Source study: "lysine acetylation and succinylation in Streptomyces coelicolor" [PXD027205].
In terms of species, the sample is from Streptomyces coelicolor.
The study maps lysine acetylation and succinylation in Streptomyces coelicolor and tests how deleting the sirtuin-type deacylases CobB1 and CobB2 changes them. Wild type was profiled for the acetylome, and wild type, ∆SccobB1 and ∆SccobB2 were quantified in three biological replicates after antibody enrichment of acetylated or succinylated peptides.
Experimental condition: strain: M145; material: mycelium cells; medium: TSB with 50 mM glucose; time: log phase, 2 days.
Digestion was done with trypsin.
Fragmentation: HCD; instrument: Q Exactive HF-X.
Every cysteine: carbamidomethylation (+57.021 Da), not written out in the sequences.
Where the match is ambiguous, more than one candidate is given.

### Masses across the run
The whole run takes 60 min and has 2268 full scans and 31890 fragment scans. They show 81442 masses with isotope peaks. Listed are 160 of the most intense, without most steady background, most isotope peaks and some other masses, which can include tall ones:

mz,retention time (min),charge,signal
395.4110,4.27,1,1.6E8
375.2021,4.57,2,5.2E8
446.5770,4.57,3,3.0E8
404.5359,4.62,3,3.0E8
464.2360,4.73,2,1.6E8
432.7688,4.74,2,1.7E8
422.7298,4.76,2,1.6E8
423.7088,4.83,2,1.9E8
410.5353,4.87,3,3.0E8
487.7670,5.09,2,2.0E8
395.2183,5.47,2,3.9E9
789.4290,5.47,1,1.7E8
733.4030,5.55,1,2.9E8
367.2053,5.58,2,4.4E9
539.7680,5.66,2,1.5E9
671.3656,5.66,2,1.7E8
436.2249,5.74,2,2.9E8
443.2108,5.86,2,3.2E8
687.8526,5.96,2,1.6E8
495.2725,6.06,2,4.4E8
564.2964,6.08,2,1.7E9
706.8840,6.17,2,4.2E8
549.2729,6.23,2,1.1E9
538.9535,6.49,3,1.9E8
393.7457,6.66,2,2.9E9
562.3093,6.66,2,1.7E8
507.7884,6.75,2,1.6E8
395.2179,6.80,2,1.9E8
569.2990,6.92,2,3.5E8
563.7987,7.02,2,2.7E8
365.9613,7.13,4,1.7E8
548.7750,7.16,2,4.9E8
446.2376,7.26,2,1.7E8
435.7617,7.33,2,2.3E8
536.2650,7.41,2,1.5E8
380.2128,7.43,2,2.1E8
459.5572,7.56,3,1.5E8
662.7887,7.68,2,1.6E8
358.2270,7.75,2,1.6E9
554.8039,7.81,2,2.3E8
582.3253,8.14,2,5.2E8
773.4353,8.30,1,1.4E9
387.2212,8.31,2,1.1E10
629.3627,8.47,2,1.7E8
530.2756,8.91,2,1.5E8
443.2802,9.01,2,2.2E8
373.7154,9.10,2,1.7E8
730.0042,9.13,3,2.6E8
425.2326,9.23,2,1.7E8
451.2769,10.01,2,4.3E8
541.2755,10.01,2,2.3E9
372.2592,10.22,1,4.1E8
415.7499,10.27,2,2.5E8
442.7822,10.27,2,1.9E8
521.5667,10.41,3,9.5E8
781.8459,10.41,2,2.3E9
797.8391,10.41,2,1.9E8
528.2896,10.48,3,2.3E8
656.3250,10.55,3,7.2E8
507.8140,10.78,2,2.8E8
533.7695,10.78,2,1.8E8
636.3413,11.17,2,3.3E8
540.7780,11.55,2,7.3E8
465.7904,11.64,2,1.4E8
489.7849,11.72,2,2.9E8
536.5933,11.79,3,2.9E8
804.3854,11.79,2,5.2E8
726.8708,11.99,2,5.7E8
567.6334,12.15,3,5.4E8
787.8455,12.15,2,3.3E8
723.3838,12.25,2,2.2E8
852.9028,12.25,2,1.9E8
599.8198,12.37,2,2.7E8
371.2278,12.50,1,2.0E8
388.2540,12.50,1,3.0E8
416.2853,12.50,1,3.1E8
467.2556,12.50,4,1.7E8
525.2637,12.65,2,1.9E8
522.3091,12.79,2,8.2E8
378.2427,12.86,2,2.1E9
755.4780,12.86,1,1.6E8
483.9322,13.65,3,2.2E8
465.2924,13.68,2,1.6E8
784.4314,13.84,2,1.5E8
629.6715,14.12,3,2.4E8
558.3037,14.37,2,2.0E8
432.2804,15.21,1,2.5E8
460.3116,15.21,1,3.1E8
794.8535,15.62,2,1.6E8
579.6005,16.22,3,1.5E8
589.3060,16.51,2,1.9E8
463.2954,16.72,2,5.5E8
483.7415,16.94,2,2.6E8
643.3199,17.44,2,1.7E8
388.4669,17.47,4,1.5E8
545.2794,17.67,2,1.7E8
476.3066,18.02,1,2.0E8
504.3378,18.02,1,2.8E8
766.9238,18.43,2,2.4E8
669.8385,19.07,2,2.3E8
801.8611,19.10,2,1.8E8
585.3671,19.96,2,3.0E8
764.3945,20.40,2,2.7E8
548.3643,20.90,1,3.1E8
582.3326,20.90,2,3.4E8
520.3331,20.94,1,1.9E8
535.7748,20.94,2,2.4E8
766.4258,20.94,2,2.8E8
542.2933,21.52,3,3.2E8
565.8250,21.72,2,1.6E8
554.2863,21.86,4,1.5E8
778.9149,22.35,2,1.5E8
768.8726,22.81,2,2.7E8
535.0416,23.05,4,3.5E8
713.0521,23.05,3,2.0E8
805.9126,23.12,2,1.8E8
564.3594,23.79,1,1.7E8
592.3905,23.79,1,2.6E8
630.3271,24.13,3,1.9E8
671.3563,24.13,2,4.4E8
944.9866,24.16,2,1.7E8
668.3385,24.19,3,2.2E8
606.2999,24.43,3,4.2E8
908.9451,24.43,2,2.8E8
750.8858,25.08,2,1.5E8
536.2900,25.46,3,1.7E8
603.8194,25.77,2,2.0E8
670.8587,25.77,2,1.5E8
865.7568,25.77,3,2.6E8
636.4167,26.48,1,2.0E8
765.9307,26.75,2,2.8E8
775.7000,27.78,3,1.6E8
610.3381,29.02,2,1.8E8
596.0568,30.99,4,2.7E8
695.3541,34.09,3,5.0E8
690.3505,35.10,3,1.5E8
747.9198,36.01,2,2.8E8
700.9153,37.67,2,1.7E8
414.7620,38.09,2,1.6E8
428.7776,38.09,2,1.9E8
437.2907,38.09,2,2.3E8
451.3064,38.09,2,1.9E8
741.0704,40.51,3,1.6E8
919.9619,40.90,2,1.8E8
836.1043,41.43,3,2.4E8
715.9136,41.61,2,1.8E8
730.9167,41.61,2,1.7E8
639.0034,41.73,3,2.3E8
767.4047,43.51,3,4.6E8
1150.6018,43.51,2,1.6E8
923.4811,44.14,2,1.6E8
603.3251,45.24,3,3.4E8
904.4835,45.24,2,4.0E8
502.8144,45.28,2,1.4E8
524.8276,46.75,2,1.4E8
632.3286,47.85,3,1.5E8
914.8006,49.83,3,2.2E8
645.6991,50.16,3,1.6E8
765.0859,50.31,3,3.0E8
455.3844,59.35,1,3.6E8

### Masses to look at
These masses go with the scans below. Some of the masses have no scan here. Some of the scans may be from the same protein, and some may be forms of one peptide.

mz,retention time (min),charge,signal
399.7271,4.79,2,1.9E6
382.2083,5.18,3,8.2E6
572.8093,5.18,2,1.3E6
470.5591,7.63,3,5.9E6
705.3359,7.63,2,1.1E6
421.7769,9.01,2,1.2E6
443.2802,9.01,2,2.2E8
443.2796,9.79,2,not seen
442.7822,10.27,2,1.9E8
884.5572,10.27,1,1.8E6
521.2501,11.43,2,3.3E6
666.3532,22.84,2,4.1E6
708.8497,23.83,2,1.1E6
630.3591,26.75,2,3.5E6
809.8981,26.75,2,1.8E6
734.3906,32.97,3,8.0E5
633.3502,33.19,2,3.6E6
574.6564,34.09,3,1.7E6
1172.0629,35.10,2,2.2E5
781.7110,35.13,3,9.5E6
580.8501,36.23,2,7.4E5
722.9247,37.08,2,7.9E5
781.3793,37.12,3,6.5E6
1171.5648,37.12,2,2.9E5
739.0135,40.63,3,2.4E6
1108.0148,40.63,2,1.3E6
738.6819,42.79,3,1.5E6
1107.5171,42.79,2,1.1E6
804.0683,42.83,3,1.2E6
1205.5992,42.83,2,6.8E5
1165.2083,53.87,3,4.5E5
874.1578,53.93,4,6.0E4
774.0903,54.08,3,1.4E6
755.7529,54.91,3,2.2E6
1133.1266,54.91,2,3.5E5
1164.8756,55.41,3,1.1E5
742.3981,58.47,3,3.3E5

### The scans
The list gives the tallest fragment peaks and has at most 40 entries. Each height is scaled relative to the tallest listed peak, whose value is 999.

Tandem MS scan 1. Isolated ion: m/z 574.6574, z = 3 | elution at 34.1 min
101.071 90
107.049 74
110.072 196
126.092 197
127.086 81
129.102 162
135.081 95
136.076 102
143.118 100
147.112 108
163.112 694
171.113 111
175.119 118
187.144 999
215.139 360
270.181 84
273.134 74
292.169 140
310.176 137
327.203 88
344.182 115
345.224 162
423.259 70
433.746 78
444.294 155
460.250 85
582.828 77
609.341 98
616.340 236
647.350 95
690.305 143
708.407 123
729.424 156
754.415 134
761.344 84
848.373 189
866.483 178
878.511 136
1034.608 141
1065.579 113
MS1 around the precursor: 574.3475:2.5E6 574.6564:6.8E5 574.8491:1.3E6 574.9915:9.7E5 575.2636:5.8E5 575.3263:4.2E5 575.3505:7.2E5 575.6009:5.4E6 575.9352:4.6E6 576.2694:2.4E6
Likeliest peptide: TLTLEVAQHLGDGLVR (99%)
From: ATP synthase subunit beta (atpD, P0A300)
Interpreted peaks:
- 187.144: a2
- 215.139: b2
- 616.340: y6
- 110.072: imm H
- 866.483: y8
- 729.424: y7
- 444.294: y4
- 754.415: y14^2
- 175.119: y1
- 344.182: int(TLE)
- 1065.579: y10
- 171.113: int(VA)
- 143.118: int(VA-28)
- 647.350: y12^2
- 101.071: imm Q
- 270.181: int(GLV)
- 433.746: y8^2
- 582.828: y11^2

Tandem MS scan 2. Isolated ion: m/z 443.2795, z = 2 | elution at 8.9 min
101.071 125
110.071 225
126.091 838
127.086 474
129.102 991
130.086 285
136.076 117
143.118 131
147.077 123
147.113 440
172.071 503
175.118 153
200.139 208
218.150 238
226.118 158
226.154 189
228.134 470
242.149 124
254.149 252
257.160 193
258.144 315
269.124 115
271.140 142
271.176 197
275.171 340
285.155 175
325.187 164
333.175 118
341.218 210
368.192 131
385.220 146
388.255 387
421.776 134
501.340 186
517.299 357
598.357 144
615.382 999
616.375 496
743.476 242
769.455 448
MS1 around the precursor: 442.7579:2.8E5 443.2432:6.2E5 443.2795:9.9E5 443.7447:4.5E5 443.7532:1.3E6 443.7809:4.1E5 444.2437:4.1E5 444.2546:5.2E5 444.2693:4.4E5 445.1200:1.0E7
Likeliest peptide: VK[Carbamyl]NILQK (70%); [Carbamyl]-VKNILQK (20%)
Same sequence; the site is what is uncertain.
From: ATP synthase subunit beta (atpD, P0A300)
Interpreted peaks, taking the likeliest candidate:
- 615.382: y5
- 129.102: y1-18
- 769.455: y6-17
- 147.113: y1
- 388.255: y3
- 275.171: y2
- 258.144: y2-17
- 130.086: y1-17
- 254.149: b2-17
- 341.218: int(NIL)
- 271.176: b2
- 257.160: y2-18
- 501.340: y4
- 385.220: b3
- 598.357: y5-17
- 368.192: b3-17
- 101.071: imm Q

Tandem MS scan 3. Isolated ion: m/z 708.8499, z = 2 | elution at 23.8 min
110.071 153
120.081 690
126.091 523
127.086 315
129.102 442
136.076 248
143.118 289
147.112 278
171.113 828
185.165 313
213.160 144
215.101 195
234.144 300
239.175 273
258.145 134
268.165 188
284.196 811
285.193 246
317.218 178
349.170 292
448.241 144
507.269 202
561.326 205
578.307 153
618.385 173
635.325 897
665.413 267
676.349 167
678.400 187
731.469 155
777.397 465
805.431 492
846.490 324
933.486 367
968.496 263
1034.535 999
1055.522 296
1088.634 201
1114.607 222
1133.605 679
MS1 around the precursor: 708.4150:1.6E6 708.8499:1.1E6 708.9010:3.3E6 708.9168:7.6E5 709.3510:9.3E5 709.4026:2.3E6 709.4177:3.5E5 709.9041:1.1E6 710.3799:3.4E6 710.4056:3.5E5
Likeliest peptide: VDFSYK[Acetyl]GAGFAGR (99%)
From: TerD domain-containing protein (SCO5195, Q9FCJ3)
Interpreted peaks:
- 635.325: y7
- 120.081: imm F
- 126.091: imm K(ac)-17
- 805.431: y8
- 1055.522: y10
- 143.118: imm K(ac)
- 968.496: y9
- 136.076: imm Y
- 507.269: y5
- 215.101: b2
- 578.307: y6

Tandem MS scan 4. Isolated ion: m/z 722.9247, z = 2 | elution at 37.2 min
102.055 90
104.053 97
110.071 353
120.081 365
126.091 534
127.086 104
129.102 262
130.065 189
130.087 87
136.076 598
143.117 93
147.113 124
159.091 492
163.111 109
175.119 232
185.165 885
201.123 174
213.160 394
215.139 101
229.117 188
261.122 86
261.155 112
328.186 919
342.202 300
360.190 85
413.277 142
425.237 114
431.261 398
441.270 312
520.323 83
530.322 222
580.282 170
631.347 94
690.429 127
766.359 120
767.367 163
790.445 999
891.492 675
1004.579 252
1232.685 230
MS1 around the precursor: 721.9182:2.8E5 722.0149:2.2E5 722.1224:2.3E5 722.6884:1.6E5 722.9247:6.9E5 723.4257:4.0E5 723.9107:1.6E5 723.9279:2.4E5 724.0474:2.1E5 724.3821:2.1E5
Likeliest peptide: VIDLLTPYVK[Acetyl]GGK (99%)
From: ATP synthase subunit beta (atpD, P0A300)
Interpreted peaks:
- 790.445: y7
- 328.186: b3
- 185.165: a2
- 891.492: y8
- 136.076: imm Y
- 126.091: imm K(ac)-17
- 431.261: y4
- 213.160: b2
- 441.270: b4
- 342.202: int(IDL)
- 129.102: y1-18
- 1004.579: y9
- 1232.685: y11
- 229.117: int(ID)
- 201.123: int(ID-28)
- 413.277: a4
- 147.113: y1
- 261.155: y3
- 215.139: int(LT)
- 143.117: imm K(ac)
- 130.087: y1-17
- 261.122: int(PY)
- 360.190: int(PYV)

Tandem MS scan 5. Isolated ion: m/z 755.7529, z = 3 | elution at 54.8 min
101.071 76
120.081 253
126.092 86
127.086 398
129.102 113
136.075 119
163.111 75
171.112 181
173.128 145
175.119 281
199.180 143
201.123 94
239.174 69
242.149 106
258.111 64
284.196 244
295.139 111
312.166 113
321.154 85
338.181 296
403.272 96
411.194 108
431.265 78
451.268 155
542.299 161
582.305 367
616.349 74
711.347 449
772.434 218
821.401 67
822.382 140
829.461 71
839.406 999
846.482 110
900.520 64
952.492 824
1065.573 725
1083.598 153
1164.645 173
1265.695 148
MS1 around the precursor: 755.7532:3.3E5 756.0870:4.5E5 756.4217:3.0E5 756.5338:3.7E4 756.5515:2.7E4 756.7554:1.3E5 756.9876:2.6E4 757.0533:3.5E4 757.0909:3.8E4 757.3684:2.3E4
Likeliest peptide: no reliable match

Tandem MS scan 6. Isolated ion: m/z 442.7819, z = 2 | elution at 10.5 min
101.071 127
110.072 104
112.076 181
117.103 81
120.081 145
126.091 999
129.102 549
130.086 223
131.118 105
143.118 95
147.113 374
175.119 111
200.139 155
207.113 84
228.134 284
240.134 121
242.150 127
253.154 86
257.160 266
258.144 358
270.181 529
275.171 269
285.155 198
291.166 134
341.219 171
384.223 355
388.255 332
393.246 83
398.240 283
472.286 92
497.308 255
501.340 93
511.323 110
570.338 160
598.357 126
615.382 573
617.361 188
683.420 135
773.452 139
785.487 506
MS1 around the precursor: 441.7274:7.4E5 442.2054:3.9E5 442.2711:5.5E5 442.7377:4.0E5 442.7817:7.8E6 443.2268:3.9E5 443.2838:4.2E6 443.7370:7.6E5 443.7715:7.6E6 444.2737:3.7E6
Likeliest peptide: VK[Acetyl]NILQK (99%)
From: ATP synthase subunit beta (atpD, P0A300)
Interpreted peaks:
- 126.091: imm K(ac)-17
- 615.382: y5
- 129.102: y1-18
- 270.181: b2
- 785.487: y6
- 147.113: y1
- 258.144: y2-17
- 384.223: b3
- 388.255: y3
- 228.134: int(NI)
- 398.240: int(K[Acetyl]NI)
- 275.171: y2
- 257.160: y2-18
- 497.308: b4
- 130.086: y1-17
- 285.155: int(K[Acetyl]N)
- 341.219: int(NIL)
- 200.139: int(NI-28)
- 101.071: imm Q
- 242.150: int(LQ)
- 598.357: y5-17
- 511.323: int(K[Acetyl]NIL)
- 143.118: imm K(ac)
- 501.340: y4
- 253.154: b2-17
- 393.246: y6^2

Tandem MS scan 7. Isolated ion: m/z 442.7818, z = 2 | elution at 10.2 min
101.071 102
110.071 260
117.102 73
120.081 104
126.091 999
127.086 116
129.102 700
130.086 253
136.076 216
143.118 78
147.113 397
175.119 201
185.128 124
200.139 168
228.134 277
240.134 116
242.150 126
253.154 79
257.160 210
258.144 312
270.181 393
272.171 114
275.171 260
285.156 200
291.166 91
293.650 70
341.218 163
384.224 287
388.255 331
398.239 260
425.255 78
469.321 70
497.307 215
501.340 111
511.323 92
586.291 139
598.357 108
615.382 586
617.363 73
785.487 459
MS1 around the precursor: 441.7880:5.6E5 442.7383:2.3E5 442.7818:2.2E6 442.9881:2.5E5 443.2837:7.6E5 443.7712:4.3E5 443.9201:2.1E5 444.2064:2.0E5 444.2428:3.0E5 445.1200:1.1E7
Same precursor as scan 6 and at about the same time. The peaks in common include that scan's b3, b4, y1, y2, y3, y4, y5 and y6.
Likeliest peptide: VK[Acetyl]NILQK (99%)
From: ATP synthase subunit beta (atpD, P0A300)
Interpreted peaks:
- 126.091: imm K(ac)-17
- 129.102: y1-18
- 615.382: y5
- 785.487: y6
- 147.113: y1
- 270.181: b2
- 388.255: y3
- 258.144: y2-17
- 384.224: b3
- 228.134: int(NI)
- 398.239: int(K[Acetyl]NI)
- 275.171: y2
- 130.086: y1-17
- 497.307: b4
- 257.160: y2-18
- 285.156: int(K[Acetyl]N)
- 200.139: int(NI-28)
- 341.218: int(NIL)
- 242.150: int(LQ)
- 501.340: y4
- 598.357: y5-17
- 101.071: imm Q
- 511.323: int(K[Acetyl]NIL)
- 253.154: b2-17
- 143.118: imm K(ac)

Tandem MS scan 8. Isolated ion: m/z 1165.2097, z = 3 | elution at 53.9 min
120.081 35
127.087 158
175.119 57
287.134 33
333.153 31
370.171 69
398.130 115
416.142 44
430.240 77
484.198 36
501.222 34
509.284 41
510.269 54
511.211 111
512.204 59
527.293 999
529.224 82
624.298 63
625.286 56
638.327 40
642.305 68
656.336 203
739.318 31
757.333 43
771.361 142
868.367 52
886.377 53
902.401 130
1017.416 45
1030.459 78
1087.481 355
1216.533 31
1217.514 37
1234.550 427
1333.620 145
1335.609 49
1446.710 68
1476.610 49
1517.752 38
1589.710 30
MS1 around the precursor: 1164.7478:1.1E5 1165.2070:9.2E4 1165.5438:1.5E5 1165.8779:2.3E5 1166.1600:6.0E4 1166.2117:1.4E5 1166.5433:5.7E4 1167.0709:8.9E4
Likeliest peptide: EGNDLIDEMSESGVIDK[Acetyl]TALVFGQMDEPPGTR isolated at M+1 (99%)
From: ATP synthase subunit beta (atpD, P0A300)
Interpreted peaks:
- 527.293: y5
- 1234.550: y11
- 1087.481: y10
- 656.336: y6
- 1333.620: y12
- 771.361: y7
- 902.401: y8
- 398.130: b4-18
- 511.211: b5-18
- 529.224: b5
- 1030.459: y9
- 430.240: y4
- 1446.710: y13
- 642.305: b6
- 624.298: b6-18
- 175.119: y1
- 625.286: b6-17
- 510.269: y5-17
- 886.377: b8
- 868.367: b8-18
- 1476.610: b14
- 1017.416: b9
- 416.142: b4
- 757.333: b7
- 509.284: y5-18
- 638.327: y6-18
- 1517.752: y14
- 1217.514: y11-17
- 120.081: imm F
- 1216.533: y11-18
- 739.318: b7-18
- 333.153: int(FGQ)
- 1589.710: b15

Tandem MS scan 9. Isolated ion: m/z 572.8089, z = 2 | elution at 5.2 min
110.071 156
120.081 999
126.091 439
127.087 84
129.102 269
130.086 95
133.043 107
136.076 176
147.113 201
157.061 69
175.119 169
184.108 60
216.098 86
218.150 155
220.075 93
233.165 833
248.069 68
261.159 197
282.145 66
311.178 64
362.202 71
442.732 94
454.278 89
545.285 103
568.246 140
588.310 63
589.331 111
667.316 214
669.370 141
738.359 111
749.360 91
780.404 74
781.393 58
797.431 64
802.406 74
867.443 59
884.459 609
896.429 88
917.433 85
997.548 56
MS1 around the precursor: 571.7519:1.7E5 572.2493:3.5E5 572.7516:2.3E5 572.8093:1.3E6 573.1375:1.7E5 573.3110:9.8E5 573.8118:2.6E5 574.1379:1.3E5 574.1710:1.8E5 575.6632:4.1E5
Likeliest peptide: FLSQNTHVAK (99%)
From: ATP synthase subunit beta (atpD, P0A300)
Interpreted peaks:
- 120.081: imm F
- 233.165: a2
- 884.459: y8
- 129.102: y1-18
- 147.113: y1
- 261.159: b2
- 110.071: imm H
- 218.150: y2
- 669.370: y6
- 130.086: y1-17
- 442.732: y8^2
- 454.278: y4
- 216.098: int(SQ)
- 780.404: y7-17
- 797.431: y7
- 997.548: y9

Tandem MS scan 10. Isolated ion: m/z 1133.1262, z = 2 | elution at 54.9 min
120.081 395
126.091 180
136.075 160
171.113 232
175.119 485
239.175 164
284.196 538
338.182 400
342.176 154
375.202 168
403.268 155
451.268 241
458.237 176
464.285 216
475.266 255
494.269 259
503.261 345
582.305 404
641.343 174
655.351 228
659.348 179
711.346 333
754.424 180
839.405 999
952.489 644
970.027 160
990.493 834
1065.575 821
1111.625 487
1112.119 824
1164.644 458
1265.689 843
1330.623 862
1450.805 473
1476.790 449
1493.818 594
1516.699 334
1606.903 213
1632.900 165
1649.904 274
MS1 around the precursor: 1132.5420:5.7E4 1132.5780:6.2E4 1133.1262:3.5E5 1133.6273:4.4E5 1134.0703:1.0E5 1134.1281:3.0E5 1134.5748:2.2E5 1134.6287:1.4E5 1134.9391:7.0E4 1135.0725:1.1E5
Likeliest peptide: IGLFGGAGVGK[Carbamyl]TVLIQEMIYR (90%)
From: ATP synthase subunit beta (atpD, P0A300)
Interpreted peaks:
- 839.405: y6
- 1265.689: y10
- 1065.575: y8
- 952.489: y7
- 1493.818: y12
- 284.196: b3
- 175.119: y1
- 1164.644: y9
- 1476.790: y12-17
- 582.305: y4
- 338.182: y2
- 120.081: imm F
- 711.346: y5
- 1649.904: y14
- 451.268: y3
- 171.113: b2
- 655.351: b8-18
- 754.424: b9-18
- 375.202: int(GLFG)
- 136.075: imm Y

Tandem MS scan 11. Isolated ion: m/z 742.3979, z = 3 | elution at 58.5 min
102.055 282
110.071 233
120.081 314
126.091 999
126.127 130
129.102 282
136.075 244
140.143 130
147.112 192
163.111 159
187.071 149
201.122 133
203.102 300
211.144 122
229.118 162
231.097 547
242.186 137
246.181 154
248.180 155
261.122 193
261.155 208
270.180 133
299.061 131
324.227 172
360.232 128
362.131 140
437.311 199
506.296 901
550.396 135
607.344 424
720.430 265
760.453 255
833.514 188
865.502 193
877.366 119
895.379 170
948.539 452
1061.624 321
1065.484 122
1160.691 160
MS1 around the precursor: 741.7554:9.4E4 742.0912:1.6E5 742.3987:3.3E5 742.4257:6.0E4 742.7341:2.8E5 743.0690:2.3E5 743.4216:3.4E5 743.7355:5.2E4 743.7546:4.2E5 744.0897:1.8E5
Likeliest peptide: TEMFETGVK[Acetyl]VIDLLTPYVK (99%)
From: ATP synthase subunit beta (atpD, P0A300)
Interpreted peaks:
- 126.091: imm K(ac)-17
- 506.296: y4
- 231.097: b2
- 948.539: y8
- 607.344: y5
- 1061.624: y9
- 120.081: imm F
- 203.102: a2
- 102.055: imm E
- 129.102: y1-18
- 720.430: y6
- 136.075: imm Y
- 261.122: int(PY)
- 147.112: y1
- 833.514: y7
- 895.379: b8
- 229.118: int(ID)
- 1160.691: y10
- 246.181: y2
- 242.186: int(VK[Acetyl]-28)
- 270.180: int(VK[Acetyl])
- 201.122: int(ID-28)
- 1065.484: b9

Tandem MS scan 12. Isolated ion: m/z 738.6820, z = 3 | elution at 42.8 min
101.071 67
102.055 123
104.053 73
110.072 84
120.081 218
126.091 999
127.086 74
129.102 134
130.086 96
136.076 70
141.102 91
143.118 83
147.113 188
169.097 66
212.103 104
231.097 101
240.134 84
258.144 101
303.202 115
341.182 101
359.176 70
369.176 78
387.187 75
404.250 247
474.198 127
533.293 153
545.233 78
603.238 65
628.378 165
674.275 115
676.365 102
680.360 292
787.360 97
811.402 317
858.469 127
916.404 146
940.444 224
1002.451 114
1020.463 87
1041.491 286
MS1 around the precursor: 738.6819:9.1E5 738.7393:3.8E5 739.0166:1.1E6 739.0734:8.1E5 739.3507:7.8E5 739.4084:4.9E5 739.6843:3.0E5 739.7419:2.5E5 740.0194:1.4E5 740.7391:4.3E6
Likeliest peptide: APNFDELESK[Acetyl]TEMFETGVK (99%)
From: ATP synthase subunit beta (atpD, P0A300)
Interpreted peaks:
- 126.091: imm K(ac)-17
- 811.402: y7
- 680.360: y6
- 1041.491: y9
- 404.250: y4
- 940.444: y8
- 120.081: imm F
- 147.113: y1
- 533.293: y5
- 916.404: b8
- 129.102: y1-18
- 474.198: int(PNFD)
- 102.055: imm E
- 303.202: y3
- 674.275: b6
- 212.103: int(PN)
- 231.097: int(TE)
- 258.144: y5-18^2
- 787.360: b7
- 130.086: y1-17
- 141.102: a2
- 143.118: imm K(ac)
- 545.233: b5
- 369.176: int(ESK[Acetyl]-18)
- 387.187: int(ESK[Acetyl])
- 104.053: imm M
- 169.097: b2
- 603.238: int(PNFDE)

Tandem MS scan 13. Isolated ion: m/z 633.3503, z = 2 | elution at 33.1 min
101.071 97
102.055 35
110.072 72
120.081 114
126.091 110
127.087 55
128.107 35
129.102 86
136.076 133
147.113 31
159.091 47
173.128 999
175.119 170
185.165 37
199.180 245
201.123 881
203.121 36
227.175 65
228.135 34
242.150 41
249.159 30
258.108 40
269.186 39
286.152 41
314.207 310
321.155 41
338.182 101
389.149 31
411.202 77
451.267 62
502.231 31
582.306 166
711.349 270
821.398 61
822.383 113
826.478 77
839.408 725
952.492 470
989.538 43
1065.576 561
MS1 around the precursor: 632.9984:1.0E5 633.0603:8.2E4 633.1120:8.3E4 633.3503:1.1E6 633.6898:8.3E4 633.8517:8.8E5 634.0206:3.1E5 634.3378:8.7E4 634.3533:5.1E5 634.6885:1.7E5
Against scan 10, this peptide measures about 999.55 Da lighter. Shared peaks include that scan's y1, y2, y3, y4, y5, y6, y7 and y8.
Likeliest peptide: TVLIQEMIYR (99%)
From: ATP synthase subunit beta (atpD, P0A300)
Interpreted peaks:
- 173.128: a2
- 201.123: b2
- 839.408: y6
- 1065.576: y8
- 952.492: y7
- 314.207: b3
- 711.349: y5
- 199.180: int(LI-28)
- 175.119: y1
- 582.306: y4
- 136.076: imm Y
- 822.383: y6-17
- 338.182: y2
- 101.071: imm Q
- 411.202: y6-18^2
- 227.175: int(LI)
- 451.267: y3
- 821.398: y6-18
- 321.155: y2-17
- 242.150: int(IQ)
- 258.108: int(QE)
- 102.055: imm E
- 389.149: int(QEM)
- 502.231: int(IQEM)

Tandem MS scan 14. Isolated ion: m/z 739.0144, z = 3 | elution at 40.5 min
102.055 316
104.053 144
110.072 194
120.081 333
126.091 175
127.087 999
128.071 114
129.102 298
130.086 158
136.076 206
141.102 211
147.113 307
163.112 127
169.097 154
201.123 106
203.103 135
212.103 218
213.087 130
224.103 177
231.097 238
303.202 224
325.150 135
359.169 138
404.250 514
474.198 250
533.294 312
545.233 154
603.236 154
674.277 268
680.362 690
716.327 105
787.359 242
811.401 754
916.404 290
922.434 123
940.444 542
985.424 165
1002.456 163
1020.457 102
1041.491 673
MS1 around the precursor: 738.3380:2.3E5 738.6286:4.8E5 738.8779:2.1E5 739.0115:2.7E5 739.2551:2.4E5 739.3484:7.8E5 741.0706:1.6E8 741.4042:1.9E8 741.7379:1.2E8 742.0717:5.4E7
Likeliest peptide: APNFDELESK[Acetyl]TEMFETGVK isolated at M+1 (99%)
From: ATP synthase subunit beta (atpD, P0A300)
Interpreted peaks:
- 811.401: y7
- 680.362: y6
- 1041.491: y9
- 940.444: y8
- 404.250: y4
- 120.081: imm F
- 102.055: imm E
- 533.294: y5
- 147.113: y1
- 129.102: y1-18
- 916.404: b8
- 674.277: b6
- 474.198: int(PNFD)
- 787.359: b7
- 231.097: int(TE)
- 303.202: y3
- 212.103: int(PN)
- 141.102: a2
- 126.091: imm K(ac)-17
- 985.424: b9-18
- 130.086: y1-17
- 169.097: b2
- 603.236: int(PNFDE)
- 545.233: b5
- 104.053: imm M
- 359.169: int(PNF)
- 203.103: int(TE-28)
- 213.087: int(TE-18)
- 922.434: y8-18
- 716.327: int(PNFDEL)

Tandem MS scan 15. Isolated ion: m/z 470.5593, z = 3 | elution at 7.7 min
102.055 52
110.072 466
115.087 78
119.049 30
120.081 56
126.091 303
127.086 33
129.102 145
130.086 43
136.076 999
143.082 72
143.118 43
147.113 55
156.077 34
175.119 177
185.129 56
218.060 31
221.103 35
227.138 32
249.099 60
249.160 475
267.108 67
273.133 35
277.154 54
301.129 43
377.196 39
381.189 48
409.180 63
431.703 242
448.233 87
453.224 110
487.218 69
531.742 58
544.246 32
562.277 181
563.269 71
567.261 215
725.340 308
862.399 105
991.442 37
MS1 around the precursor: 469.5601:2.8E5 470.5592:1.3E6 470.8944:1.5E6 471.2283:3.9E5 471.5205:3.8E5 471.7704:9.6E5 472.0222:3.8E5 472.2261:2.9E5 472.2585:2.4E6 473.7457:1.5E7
Likeliest peptide: YIAAEHYNAAMR (99%)
From: ATP synthase subunit beta (atpD, P0A300)
Interpreted peaks:
- 136.076: imm Y
- 249.160: a2
- 110.072: imm H
- 725.340: y6
- 431.703: y7^2
- 567.261: y10^2
- 562.277: y5
- 175.119: y1
- 862.399: y7
- 448.233: y4
- 115.087: int(AA-28)
- 143.082: int(AA)
- 487.218: y8-18^2
- 267.108: int(EH)
- 409.180: int(AAEH)
- 249.099: int(EH-18)
- 531.742: y9^2
- 185.129: int(IA)
- 277.154: b2
- 102.055: imm E
- 301.129: int(HY)
- 377.196: y3
- 991.442: y8
- 273.133: int(HY-28)
- 544.246: b10-17^2

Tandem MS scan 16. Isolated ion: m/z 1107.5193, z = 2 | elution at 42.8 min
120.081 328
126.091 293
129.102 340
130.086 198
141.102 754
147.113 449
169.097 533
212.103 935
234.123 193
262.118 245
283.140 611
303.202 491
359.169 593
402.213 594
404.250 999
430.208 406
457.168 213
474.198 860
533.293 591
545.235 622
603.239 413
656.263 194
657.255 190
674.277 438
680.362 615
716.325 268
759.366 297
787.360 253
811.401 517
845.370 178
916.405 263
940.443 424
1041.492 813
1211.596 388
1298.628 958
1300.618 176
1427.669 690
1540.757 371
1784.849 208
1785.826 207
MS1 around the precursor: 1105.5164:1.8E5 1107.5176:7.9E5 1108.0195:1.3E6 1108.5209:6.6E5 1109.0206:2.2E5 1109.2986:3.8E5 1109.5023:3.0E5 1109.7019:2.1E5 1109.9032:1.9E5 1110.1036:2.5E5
The same neutral mass as scan 12, at another charge and at about the same time. Recurring here: scan 12's y1, y3, y4, y5, y6, y7, y8 and y9.
Likeliest peptide: APNFDELESK[Acetyl]TEMFETGVK (99%)
From: ATP synthase subunit beta (atpD, P0A300)
Interpreted peaks:
- 404.250: y4
- 1298.628: y11
- 212.103: int(PN)
- 474.198: int(PNFD)
- 1041.492: y9
- 141.102: a2
- 1427.669: y12
- 545.235: b5
- 680.362: y6
- 283.140: b3
- 402.213: a4
- 359.169: int(PNF)
- 533.293: y5
- 169.097: b2
- 811.401: y7
- 303.202: y3
- 147.113: y1
- 674.277: b6
- 940.443: y8
- 603.239: int(PNFDE)
- 430.208: b4
- 1211.596: y10
- 1540.757: y13
- 129.102: y1-18
- 120.081: imm F
- 759.366: a7
- 126.091: imm K(ac)-17
- 716.325: int(PNFDEL)
- 916.405: b8
- 787.360: b7
- 262.118: int(NF)
- 130.086: y1-17
- 656.263: b6-18
- 234.123: int(NF-28)
- 657.255: b6-17

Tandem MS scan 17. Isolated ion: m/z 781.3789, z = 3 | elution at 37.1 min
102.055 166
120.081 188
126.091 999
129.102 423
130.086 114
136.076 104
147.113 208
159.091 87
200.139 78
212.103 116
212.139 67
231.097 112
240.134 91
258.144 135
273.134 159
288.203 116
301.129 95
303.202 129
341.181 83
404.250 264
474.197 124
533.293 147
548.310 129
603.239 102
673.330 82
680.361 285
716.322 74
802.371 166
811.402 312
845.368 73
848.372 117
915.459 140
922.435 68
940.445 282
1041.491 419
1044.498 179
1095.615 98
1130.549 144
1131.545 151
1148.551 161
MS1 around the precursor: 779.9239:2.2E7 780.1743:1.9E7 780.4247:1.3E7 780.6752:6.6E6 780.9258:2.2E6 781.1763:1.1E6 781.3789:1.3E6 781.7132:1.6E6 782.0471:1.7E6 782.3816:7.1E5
Compared with scan 12, the neutral mass is about 128.09 Da heavier. Shared peaks include that scan's y1, y3, y4, y5, y6, y7, y8 and y9. Moved by the same mass: that scan's b5 to 673.330 (b6 here), b6 to 802.371 (b7 here), b7 to 915.459 (b8 here), b8 to 1044.498 (b9 here).
Likeliest peptide: KAPNFDELESK[Acetyl]TEMFETGVK (99%)
From: ATP synthase subunit beta (atpD, P0A300)
Interpreted peaks:
- 126.091: imm K(ac)-17
- 129.102: y1-18
- 1041.491: y9
- 811.402: y7
- 680.361: y6
- 940.445: y8
- 404.250: y4
- 147.113: y1
- 120.081: imm F
- 1044.498: b9
- 102.055: imm E
- 802.371: b7
- 533.293: y5
- 915.459: b8
- 258.144: y5-18^2
- 303.202: y3
- 474.197: int(PNFD)
- 212.103: int(PN)
- 130.086: y1-17
- 231.097: int(TE)
- 603.239: int(PNFDE)
- 673.330: b6
- 200.139: b2
- 716.322: int(PNFDEL)
- 922.435: y8-18

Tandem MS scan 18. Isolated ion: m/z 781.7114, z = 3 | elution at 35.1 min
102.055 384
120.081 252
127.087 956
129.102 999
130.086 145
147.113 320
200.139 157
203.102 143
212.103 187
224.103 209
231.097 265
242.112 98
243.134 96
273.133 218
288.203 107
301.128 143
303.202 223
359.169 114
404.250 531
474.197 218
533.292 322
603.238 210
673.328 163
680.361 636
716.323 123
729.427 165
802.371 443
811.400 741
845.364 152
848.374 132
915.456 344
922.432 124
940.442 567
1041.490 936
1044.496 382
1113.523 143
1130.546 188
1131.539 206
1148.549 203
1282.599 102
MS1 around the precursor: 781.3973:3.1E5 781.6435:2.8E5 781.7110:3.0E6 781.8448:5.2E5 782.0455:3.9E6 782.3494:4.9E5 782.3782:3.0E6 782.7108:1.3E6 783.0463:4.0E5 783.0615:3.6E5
Likeliest peptide: KAPNFDELESK[Acetyl]TEMFETGVK isolated at M+1 (99%)
From: ATP synthase subunit beta (atpD, P0A300)
Interpreted peaks:
- 129.102: y1-18
- 1041.490: y9
- 811.400: y7
- 680.361: y6
- 940.442: y8
- 404.250: y4
- 802.371: b7
- 102.055: imm E
- 1044.496: b9
- 915.456: b8
- 533.292: y5
- 147.113: y1
- 231.097: int(TE)
- 120.081: imm F
- 303.202: y3
- 474.197: int(PNFD)
- 603.238: int(PNFDE)
- 1131.539: b10
- 212.103: int(PN)
- 673.328: b6
- 200.139: b2
- 130.086: y1-17
- 1113.523: b10-18
- 203.102: int(TE-28)
- 922.432: y8-18
- 716.323: int(PNFDEL)
- 359.169: int(PNF)
- 243.134: int(EL)

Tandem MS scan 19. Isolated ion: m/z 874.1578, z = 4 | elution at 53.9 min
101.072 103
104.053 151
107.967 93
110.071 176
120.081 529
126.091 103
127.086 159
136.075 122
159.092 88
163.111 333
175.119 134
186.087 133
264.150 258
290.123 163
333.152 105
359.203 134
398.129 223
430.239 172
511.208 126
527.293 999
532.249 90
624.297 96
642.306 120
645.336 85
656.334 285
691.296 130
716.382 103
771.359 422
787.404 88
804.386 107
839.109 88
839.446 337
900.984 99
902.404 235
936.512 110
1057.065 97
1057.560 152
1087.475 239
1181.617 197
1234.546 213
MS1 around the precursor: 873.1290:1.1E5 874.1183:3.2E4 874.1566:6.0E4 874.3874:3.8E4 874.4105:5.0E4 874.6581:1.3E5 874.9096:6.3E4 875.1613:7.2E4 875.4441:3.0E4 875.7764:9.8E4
Likeliest peptide: EGNDLIDEMSESGVIDK[Acetyl]TALVFGQMDEPPGTR isolated at M+1 (90%)
From: ATP synthase subunit beta (atpD, P0A300)
Interpreted peaks:
- 527.293: y5
- 120.081: imm F
- 771.359: y7
- 656.334: y6
- 264.150: y5^2
- 1087.475: y10
- 902.404: y8
- 398.129: b4-18
- 1234.546: y11
- 430.239: y4
- 104.053: imm M
- 175.119: y1
- 186.087: int(GQ)
- 511.208: b5-18
- 642.306: b6
- 333.152: int(FGQ)
- 126.091: imm K(ac)-17
- 101.072: imm Q
- 624.297: b6-18

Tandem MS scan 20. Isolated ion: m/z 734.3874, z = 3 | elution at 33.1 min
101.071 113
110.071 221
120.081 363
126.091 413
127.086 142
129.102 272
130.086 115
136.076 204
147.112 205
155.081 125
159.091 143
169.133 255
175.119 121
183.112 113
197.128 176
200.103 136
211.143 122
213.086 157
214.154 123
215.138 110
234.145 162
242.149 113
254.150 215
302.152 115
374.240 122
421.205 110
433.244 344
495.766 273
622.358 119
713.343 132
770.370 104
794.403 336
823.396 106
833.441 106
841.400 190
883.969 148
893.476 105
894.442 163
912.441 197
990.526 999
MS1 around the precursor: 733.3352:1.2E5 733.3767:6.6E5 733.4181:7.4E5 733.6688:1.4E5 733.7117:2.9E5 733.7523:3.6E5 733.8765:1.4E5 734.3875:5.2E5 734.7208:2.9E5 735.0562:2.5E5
Likeliest peptide: QAPVTDTGAAISVPVGDFTK[Acetyl]GK (98%)
From: ATP synthase subunit beta (atpD, P0A300)
Interpreted peaks:
- 990.526: y9
- 126.091: imm K(ac)-17
- 120.081: imm F
- 794.403: y7
- 495.766: y9^2
- 129.102: y1-18
- 169.133: int(PV-28)
- 254.150: int(PVG)
- 147.112: y1
- 912.441: b10
- 841.400: b9
- 197.128: int(PV)
- 200.103: b2
- 713.343: b7
- 374.240: y3
- 622.358: y5
- 130.086: y1-17
- 101.071: a1
- 823.396: b9-18
- 893.476: y8
- 770.370: b8

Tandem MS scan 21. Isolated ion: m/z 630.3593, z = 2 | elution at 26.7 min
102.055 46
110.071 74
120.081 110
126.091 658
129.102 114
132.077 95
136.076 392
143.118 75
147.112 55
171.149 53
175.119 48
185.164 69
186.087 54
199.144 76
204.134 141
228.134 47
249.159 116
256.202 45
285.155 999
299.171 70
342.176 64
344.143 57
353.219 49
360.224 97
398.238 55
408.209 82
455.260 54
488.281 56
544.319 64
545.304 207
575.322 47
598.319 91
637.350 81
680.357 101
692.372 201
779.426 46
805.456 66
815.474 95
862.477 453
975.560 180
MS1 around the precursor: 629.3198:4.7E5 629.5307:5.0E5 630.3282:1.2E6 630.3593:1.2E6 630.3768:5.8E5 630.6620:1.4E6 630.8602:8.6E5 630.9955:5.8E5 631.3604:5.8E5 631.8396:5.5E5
Likeliest peptide: GGK[Acetyl]IGLFGGAGVGK (99%)
From: ATP synthase subunit beta (atpD, P0A300)
Interpreted peaks:
- 285.155: b3
- 126.091: imm K(ac)-17
- 862.477: y10
- 545.304: y7
- 692.372: y8
- 975.560: y11
- 204.134: y2
- 129.102: y1-18
- 120.081: imm F
- 360.224: y4
- 143.118: imm K(ac)
- 805.456: y9
- 488.281: y6
- 147.112: y1
- 398.238: b4
- 186.087: int(GGA)
- 455.260: b5
- 228.134: int(GK[Acetyl])

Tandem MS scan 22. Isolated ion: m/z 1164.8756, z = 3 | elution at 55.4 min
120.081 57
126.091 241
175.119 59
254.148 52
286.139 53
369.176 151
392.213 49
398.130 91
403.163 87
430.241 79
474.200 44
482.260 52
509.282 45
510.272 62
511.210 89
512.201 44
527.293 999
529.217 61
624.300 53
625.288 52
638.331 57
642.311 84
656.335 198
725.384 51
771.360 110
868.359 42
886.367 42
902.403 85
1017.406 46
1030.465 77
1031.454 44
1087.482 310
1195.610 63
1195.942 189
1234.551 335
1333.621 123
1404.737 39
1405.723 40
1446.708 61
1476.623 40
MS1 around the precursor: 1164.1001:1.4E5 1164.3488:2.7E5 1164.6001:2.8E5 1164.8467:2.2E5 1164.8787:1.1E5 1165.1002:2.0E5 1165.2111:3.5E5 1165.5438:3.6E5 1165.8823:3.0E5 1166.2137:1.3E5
Likeliest peptide: EGNDLIDEMSESGVIDK[Acetyl]TALVFGQMDEPPGTR (99%)
From: ATP synthase subunit beta (atpD, P0A300)
Interpreted peaks:
- 527.293: y5
- 1234.551: y11
- 1087.482: y10
- 126.091: imm K(ac)-17
- 656.335: y6
- 1333.621: y12
- 771.360: y7
- 398.130: b4-18
- 511.210: b5-18
- 902.403: y8
- 642.311: b6
- 430.241: y4
- 1030.465: y9
- 510.272: y5-17
- 1446.708: y13
- 529.217: b5
- 175.119: y1
- 120.081: imm F
- 638.331: y6-18
- 624.300: b6-18
- 286.139: int(DK[Acetyl])
- 625.288: b6-17
- 1017.406: b9
- 509.282: y5-18
- 512.201: b5-17
- 886.367: b8
- 868.359: b8-18
- 1476.623: b14

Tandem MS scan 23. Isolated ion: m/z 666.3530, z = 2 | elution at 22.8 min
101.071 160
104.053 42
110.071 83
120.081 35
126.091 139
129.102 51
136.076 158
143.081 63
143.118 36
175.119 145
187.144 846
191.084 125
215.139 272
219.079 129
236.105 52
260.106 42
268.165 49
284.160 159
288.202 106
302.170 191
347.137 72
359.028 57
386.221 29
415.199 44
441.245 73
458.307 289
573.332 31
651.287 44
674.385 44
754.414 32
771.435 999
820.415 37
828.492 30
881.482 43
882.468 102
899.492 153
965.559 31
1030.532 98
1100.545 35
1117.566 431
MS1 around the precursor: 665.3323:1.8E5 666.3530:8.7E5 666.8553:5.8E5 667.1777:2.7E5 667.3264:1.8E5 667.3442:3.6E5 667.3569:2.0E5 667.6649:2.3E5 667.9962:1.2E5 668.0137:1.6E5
Likeliest peptide: TISMQPTDGLIR (99%)
From: ATP synthase subunit beta (atpD, P0A300)
Interpreted peaks:
- 771.435: y7
- 187.144: a2
- 1117.566: y10
- 458.307: y4
- 215.139: b2
- 302.170: b3
- 101.071: imm Q
- 284.160: b3-18
- 899.492: y8
- 175.119: y1
- 219.079: int(SM)
- 191.084: int(SM-28)
- 288.202: y2
- 882.468: y8-17
- 1030.532: y9
- 441.245: y8-18^2
- 347.137: int(SMQ)
- 674.385: y6
- 415.199: b4-18
- 881.482: y8-18
- 104.053: imm M
- 260.106: int(MQ)
- 1100.545: y10-17
- 754.414: y7-17
- 573.332: y5
- 386.221: y7^2

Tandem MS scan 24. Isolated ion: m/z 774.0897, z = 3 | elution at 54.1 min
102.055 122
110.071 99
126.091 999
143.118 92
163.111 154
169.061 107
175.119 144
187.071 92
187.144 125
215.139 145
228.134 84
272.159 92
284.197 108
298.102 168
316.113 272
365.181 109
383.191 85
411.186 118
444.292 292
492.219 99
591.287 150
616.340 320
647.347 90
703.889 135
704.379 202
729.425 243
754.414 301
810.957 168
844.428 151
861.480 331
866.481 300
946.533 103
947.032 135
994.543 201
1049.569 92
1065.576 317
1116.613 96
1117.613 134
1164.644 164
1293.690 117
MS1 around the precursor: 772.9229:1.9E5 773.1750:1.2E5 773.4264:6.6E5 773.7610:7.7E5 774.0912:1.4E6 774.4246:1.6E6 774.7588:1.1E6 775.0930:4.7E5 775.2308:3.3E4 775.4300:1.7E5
Compared with scan 1, the neutral mass is about 598.30 Da heavier. The peaks in common include that scan's y1, y4, y6, y7, y8, y10, y12^2 and y14^2.
Likeliest peptide: EGELK[Acetyl]TLTLEVAQHLGDGLVR (99%)
From: ATP synthase subunit beta (atpD, P0A300)
Interpreted peaks:
- 126.091: imm K(ac)-17
- 861.480: y16^2
- 616.340: y6
- 1065.576: y10
- 754.414: y14^2
- 866.481: y8
- 444.292: y4
- 316.113: b3
- 729.425: y7
- 994.543: y9
- 298.102: b3-18
- 810.957: y15^2
- 1164.644: y11
- 215.139: int(TL)
- 175.119: y1
- 703.889: y13^2
- 947.032: y17^2 M+1
- 187.144: int(TL-28)
- 102.055: a1
- 411.186: b4-18
- 1293.690: y12
- 284.197: int(LK[Acetyl])
- 169.061: b2-18
- 946.533: y17^2
- 110.071: imm H
- 143.118: imm K(ac)
- 187.071: b2
- 272.159: int(K[Acetyl]T)
- 647.347: y12^2

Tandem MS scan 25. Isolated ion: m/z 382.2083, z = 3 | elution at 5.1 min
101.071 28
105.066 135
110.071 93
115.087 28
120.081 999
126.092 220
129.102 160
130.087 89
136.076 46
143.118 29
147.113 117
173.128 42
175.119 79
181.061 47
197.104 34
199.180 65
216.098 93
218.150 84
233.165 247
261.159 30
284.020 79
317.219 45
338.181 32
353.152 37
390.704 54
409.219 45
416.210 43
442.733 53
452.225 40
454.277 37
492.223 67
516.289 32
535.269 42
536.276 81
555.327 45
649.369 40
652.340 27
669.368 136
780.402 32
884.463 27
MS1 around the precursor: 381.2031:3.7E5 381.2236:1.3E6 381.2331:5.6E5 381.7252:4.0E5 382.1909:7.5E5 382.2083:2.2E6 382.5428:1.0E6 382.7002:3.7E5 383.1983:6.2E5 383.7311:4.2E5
Same neutral mass as scan 9, in a different charge state and at about the same time. The peaks in common include that scan's b2, y1, y2, y4, y6, y8 and y8^2.
Likeliest peptide: FLSQNTHVAK (99%)
From: ATP synthase subunit beta (atpD, P0A300)
Interpreted peaks:
- 120.081: imm F
- 233.165: a2
- 129.102: y1-18
- 669.368: y6
- 147.113: y1
- 216.098: int(SQ)
- 110.071: imm H
- 130.087: y1-17
- 218.150: y2
- 390.704: y7-17^2
- 442.733: y8^2
- 409.219: int(THVA)
- 555.327: y5
- 317.219: y3
- 452.225: int(NTHV)
- 454.277: y4
- 338.181: int(THV)
- 780.402: y7-17
- 261.159: b2
- 101.071: imm Q
- 652.340: y6-17
- 884.463: y8

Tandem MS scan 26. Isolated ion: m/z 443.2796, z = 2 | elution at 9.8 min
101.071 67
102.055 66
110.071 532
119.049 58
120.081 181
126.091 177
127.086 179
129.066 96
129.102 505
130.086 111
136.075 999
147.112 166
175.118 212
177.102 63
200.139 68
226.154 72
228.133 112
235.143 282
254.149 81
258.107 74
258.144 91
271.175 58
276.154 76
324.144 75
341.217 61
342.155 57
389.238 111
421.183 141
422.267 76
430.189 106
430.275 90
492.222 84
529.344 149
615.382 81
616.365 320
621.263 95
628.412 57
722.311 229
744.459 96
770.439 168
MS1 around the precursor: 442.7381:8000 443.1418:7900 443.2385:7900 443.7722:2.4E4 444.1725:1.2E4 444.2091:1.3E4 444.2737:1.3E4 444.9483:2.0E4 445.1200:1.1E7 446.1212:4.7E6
Likeliest peptide: not identified

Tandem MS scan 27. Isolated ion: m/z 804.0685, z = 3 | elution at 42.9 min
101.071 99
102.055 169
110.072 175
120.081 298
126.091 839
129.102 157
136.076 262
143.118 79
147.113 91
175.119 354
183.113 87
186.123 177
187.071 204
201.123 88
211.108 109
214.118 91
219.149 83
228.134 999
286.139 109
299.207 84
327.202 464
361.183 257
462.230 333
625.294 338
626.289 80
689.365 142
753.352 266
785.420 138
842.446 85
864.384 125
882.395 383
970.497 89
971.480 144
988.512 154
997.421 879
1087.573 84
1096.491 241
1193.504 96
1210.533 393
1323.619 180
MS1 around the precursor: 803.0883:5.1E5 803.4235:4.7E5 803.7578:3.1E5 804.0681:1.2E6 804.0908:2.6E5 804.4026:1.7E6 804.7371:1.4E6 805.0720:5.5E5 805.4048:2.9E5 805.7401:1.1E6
Likeliest peptide: GK[Acetyl]VFNTLGEVLNVDEQYTGER (98%)
From: ATP synthase subunit beta (atpD, P0A300)
Interpreted peaks:
- 228.134: b2
- 997.421: y8
- 126.091: imm K(ac)-17
- 327.202: b3
- 1210.533: y10
- 882.395: y7
- 175.119: y1
- 625.294: y5
- 462.230: y4
- 120.081: imm F
- 753.352: y6
- 136.076: imm Y
- 361.183: y3
- 1096.491: y9
- 187.071: int(GE)
- 1323.619: y11
- 186.123: int(NV-28)
- 102.055: imm E
- 988.512: b9
- 971.480: b9-17
- 689.365: b6
- 785.420: b7-17
- 864.384: y7-18
- 286.139: int(GEV)
- 211.108: b2-17
- 101.071: imm Q
- 1193.504: y10-17
- 214.118: int(NV)
- 970.497: b9-18
- 842.446: b8-17
- 299.207: a3
- 1087.573: b10
- 143.118: imm K(ac)

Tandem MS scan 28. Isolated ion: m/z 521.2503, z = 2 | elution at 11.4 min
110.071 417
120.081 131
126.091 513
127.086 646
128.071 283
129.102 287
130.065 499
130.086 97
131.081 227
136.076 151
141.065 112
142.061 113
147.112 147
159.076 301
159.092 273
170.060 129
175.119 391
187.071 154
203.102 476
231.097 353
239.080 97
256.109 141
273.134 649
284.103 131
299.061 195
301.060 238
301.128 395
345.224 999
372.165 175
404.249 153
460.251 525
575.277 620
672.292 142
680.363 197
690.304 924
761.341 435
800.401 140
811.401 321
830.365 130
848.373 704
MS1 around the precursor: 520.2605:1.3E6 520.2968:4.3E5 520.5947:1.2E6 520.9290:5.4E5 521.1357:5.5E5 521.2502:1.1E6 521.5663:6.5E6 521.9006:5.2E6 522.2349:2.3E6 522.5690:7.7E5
Compared with scan 16, the neutral mass is about 1172.54 Da lighter. Recurring here: that scan's y1, y4, y6 and y7.
Likeliest peptide: TEMFETGVK (90%)
From: ATP synthase subunit beta (atpD, P0A300)
Interpreted peaks:
- 203.102: a2
- 231.097: b2
- 811.401: y7
- 129.102: y1-18
- 680.363: y6
- 404.249: y4
- 147.112: y1
- 120.081: imm F
- 130.086: y1-17

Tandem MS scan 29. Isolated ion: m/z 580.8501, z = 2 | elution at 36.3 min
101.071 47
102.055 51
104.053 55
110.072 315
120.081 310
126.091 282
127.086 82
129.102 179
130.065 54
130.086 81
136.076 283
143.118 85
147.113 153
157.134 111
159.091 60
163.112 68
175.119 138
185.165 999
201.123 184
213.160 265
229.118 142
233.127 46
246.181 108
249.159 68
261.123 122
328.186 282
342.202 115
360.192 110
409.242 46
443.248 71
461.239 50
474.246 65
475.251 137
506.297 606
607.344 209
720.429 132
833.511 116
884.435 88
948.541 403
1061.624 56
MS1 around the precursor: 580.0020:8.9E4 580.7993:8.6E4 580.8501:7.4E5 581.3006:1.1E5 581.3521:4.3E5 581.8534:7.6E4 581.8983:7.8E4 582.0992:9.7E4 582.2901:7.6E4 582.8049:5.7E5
Compared with scan 4, the neutral mass is about 284.15 Da lighter. The peaks in common include scan 4's b2, b3 and y1. Moved by the same mass: that scan's y7 to 506.297 (y4 here), y8 to 607.344 (y5 here), y9 to 720.429 (y6 here), y11 to 948.541 (y8 here).
Likeliest peptide: VIDLLTPYVK (99%)
From: ATP synthase subunit beta (atpD, P0A300)
Interpreted peaks:
- 185.165: a2
- 506.297: y4
- 948.541: y8
- 136.076: imm Y
- 328.186: b3
- 213.160: b2
- 607.344: y5
- 201.123: int(ID-28)
- 129.102: y1-18
- 147.113: y1
- 229.118: int(ID)
- 720.429: y6
- 261.123: int(PY)
- 833.511: y7
- 342.202: int(IDL)
- 360.192: int(PYV)
- 246.181: y2
- 130.086: y1-17
- 443.248: int(DLLT)
- 1061.624: y9
- 461.239: int(TPYV)
- 233.127: int(PY-28)
- 409.242: y3

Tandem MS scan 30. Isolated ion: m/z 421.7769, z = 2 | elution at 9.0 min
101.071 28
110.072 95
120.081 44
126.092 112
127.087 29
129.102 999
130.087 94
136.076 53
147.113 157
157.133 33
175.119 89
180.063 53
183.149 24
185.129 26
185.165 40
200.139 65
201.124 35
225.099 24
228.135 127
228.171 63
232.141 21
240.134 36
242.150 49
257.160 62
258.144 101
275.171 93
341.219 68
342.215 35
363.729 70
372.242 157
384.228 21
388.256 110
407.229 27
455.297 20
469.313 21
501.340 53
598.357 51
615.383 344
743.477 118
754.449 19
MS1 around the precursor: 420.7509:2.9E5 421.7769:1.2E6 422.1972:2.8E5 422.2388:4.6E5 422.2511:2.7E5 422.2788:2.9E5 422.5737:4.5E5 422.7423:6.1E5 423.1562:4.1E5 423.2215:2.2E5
Compared with scan 7, the neutral mass is about 42.01 Da lighter. Recurring here: that scan's y1, y2, y3, y4 and y5. Moved by the same mass: that scan's b2 to 228.171, b3 to 342.215, b4 to 455.297, y6 to 743.477.
Likeliest peptide: VKNILQK (99%)
From: ATP synthase subunit beta (atpD, P0A300)
Interpreted peaks:
- 129.102: y1-18
- 615.383: y5
- 147.113: y1
- 372.242: y6^2
- 743.477: y6
- 388.256: y3
- 258.144: y2-17
- 130.087: y1-17
- 275.171: y2
- 363.729: y6-17^2
- 341.219: int(NIL)
- 228.171: b2
- 257.160: y2-18
- 501.340: y4
- 598.357: y5-17
- 342.215: b3
- 101.071: imm Q
- 469.313: int(KNIL)
- 455.297: b4

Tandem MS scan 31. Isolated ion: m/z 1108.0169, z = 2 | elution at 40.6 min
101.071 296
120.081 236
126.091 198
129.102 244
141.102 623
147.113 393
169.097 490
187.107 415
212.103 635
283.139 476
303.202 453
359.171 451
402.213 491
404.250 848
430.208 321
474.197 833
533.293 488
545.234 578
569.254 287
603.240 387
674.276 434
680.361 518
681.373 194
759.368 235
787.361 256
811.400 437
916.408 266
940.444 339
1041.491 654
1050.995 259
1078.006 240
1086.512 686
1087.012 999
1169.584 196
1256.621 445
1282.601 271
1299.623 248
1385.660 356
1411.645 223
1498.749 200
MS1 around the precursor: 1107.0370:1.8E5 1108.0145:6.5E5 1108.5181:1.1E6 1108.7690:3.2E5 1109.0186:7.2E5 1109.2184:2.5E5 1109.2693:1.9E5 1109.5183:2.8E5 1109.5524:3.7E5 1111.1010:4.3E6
Against scan 12, this peptide measures about 1.00 Da heavier. The peaks in common include that scan's y1, y3, y4, y5, y6, y7, y8 and y9.
Likeliest peptide: APNFDELESK[Carbamyl]TEMFETGVK (60%)
From: ATP synthase subunit beta (atpD, P0A300), if the peptide is right
Interpreted peaks:
- 404.250: y4
- 474.197: int(PNFD)
- 1041.491: y9
- 212.103: int(PN)
- 141.102: a2
- 545.234: b5
- 680.361: y6
- 402.213: a4
- 169.097: b2
- 533.293: y5
- 283.139: b3
- 303.202: y3
- 359.171: int(PNF)
- 811.400: y7
- 674.276: b6
- 147.113: y1
- 603.240: int(PNFDE)
- 940.444: y8
- 430.208: b4
- 1282.601: y11-17
- 916.408: b8
- 787.361: b7
- 1299.623: y11
- 129.102: y1-18
- 120.081: imm F
- 759.368: a7
- 1411.645: y12-17

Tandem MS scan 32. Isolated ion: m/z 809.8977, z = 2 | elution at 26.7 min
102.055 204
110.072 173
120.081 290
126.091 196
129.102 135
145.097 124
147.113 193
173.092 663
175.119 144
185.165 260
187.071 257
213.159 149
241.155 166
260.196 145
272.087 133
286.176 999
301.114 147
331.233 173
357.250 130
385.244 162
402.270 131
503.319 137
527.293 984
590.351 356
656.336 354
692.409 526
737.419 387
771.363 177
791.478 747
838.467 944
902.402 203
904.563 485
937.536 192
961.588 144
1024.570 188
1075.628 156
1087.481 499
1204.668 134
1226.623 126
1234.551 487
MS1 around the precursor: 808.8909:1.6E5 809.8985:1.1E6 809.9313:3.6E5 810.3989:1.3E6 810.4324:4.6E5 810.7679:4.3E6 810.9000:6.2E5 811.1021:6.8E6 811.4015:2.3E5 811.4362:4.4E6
Compared with scan 22, this peptide measures about 1873.82 Da lighter. The peaks in common include that scan's y1, y5, y6, y7, y8, y10 and y11.
Likeliest peptide: TALVFGQMDEPPGTR (99%)
From: ATP synthase subunit beta (atpD, P0A300)
Interpreted peaks:
- 286.176: b3
- 527.293: y5
- 173.092: b2
- 1087.481: y10
- 1234.551: y11
- 656.336: y6
- 120.081: imm F
- 185.165: int(LV-28)
- 102.055: imm E
- 902.402: y8
- 771.363: y7
- 385.244: b4
- 213.159: int(LV)
- 175.119: y1
- 357.250: a4
- 145.097: a2

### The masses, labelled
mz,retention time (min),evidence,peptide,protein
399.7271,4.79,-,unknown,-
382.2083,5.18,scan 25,FLSQNTHVAK,atpD
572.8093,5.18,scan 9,FLSQNTHVAK,atpD
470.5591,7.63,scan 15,YIAAEHYNAAMR,atpD
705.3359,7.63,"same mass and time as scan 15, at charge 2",YIAAEHYNAAMR,atpD
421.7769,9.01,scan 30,VKNILQK,atpD
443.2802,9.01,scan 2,VK[Carbamyl]NILQK (site uncertain),atpD
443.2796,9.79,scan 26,unknown,-
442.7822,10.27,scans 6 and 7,VK[Acetyl]NILQK,atpD
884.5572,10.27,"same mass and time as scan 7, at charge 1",VK[Acetyl]NILQK,atpD
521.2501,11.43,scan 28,TEMFETGVK,atpD
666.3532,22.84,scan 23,TISMQPTDGLIR,atpD
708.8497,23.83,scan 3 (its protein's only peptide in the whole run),VDFSYK[Acetyl]GAGFAGR,TerD domain-containing protein (Q9FCJ3) (rests on one peptide)
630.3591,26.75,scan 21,GGK[Acetyl]IGLFGGAGVGK,atpD
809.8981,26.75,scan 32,TALVFGQMDEPPGTR,atpD
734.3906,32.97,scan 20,QAPVTDTGAAISVPVGDFTK[Acetyl]GK,atpD
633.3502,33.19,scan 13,TVLIQEMIYR,atpD
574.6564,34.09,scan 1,TLTLEVAQHLGDGLVR,atpD
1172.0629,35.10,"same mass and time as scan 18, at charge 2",KAPNFDELESK[Acetyl]TEMFETGVK isolated at M+1,atpD
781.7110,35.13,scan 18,KAPNFDELESK[Acetyl]TEMFETGVK isolated at M+1,atpD
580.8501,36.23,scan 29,VIDLLTPYVK,atpD
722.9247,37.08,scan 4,VIDLLTPYVK[Acetyl]GGK,atpD
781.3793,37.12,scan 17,KAPNFDELESK[Acetyl]TEMFETGVK,atpD
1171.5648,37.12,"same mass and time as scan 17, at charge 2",KAPNFDELESK[Acetyl]TEMFETGVK,atpD
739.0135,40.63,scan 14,APNFDELESK[Acetyl]TEMFETGVK isolated at M+1,atpD
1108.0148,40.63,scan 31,APNFDELESK[Carbamyl]TEMFETGVK (uncertain),"atpD, if the peptide is right"
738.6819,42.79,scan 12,APNFDELESK[Acetyl]TEMFETGVK,atpD
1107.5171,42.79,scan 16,APNFDELESK[Acetyl]TEMFETGVK,atpD
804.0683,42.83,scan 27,GK[Acetyl]VFNTLGEVLNVDEQYTGER,atpD
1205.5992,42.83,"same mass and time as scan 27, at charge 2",GK[Acetyl]VFNTLGEVLNVDEQYTGER,atpD
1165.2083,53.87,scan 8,EGNDLIDEMSESGVIDK[Acetyl]TALVFGQMDEPPGTR isolated at M+1,atpD
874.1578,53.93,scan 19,EGNDLIDEMSESGVIDK[Acetyl]TALVFGQMDEPPGTR isolated at M+1,atpD
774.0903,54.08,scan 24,EGELK[Acetyl]TLTLEVAQHLGDGLVR,atpD
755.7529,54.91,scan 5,unknown,-
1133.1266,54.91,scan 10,IGLFGGAGVGK[Carbamyl]TVLIQEMIYR,atpD
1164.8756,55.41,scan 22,EGNDLIDEMSESGVIDK[Acetyl]TALVFGQMDEPPGTR,atpD
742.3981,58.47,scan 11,TEMFETGVK[Acetyl]VIDLLTPYVK,atpD

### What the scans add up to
- Scans 1, 2, 4, 6, 7, 8, 9, 10, 11, 12, 13, 14, 15, 16, 17, 18, 19, 20, 21, 22, 23, 24, 25, 27, 28, 29, 30 and 32: 19 peptides of ATP synthase subunit beta (atpD, P0A300). These scans cover residues 48-121, 127-180, 200-231, 364-382 and 415-424 of its 478 residues. Scan 31 may belong here too.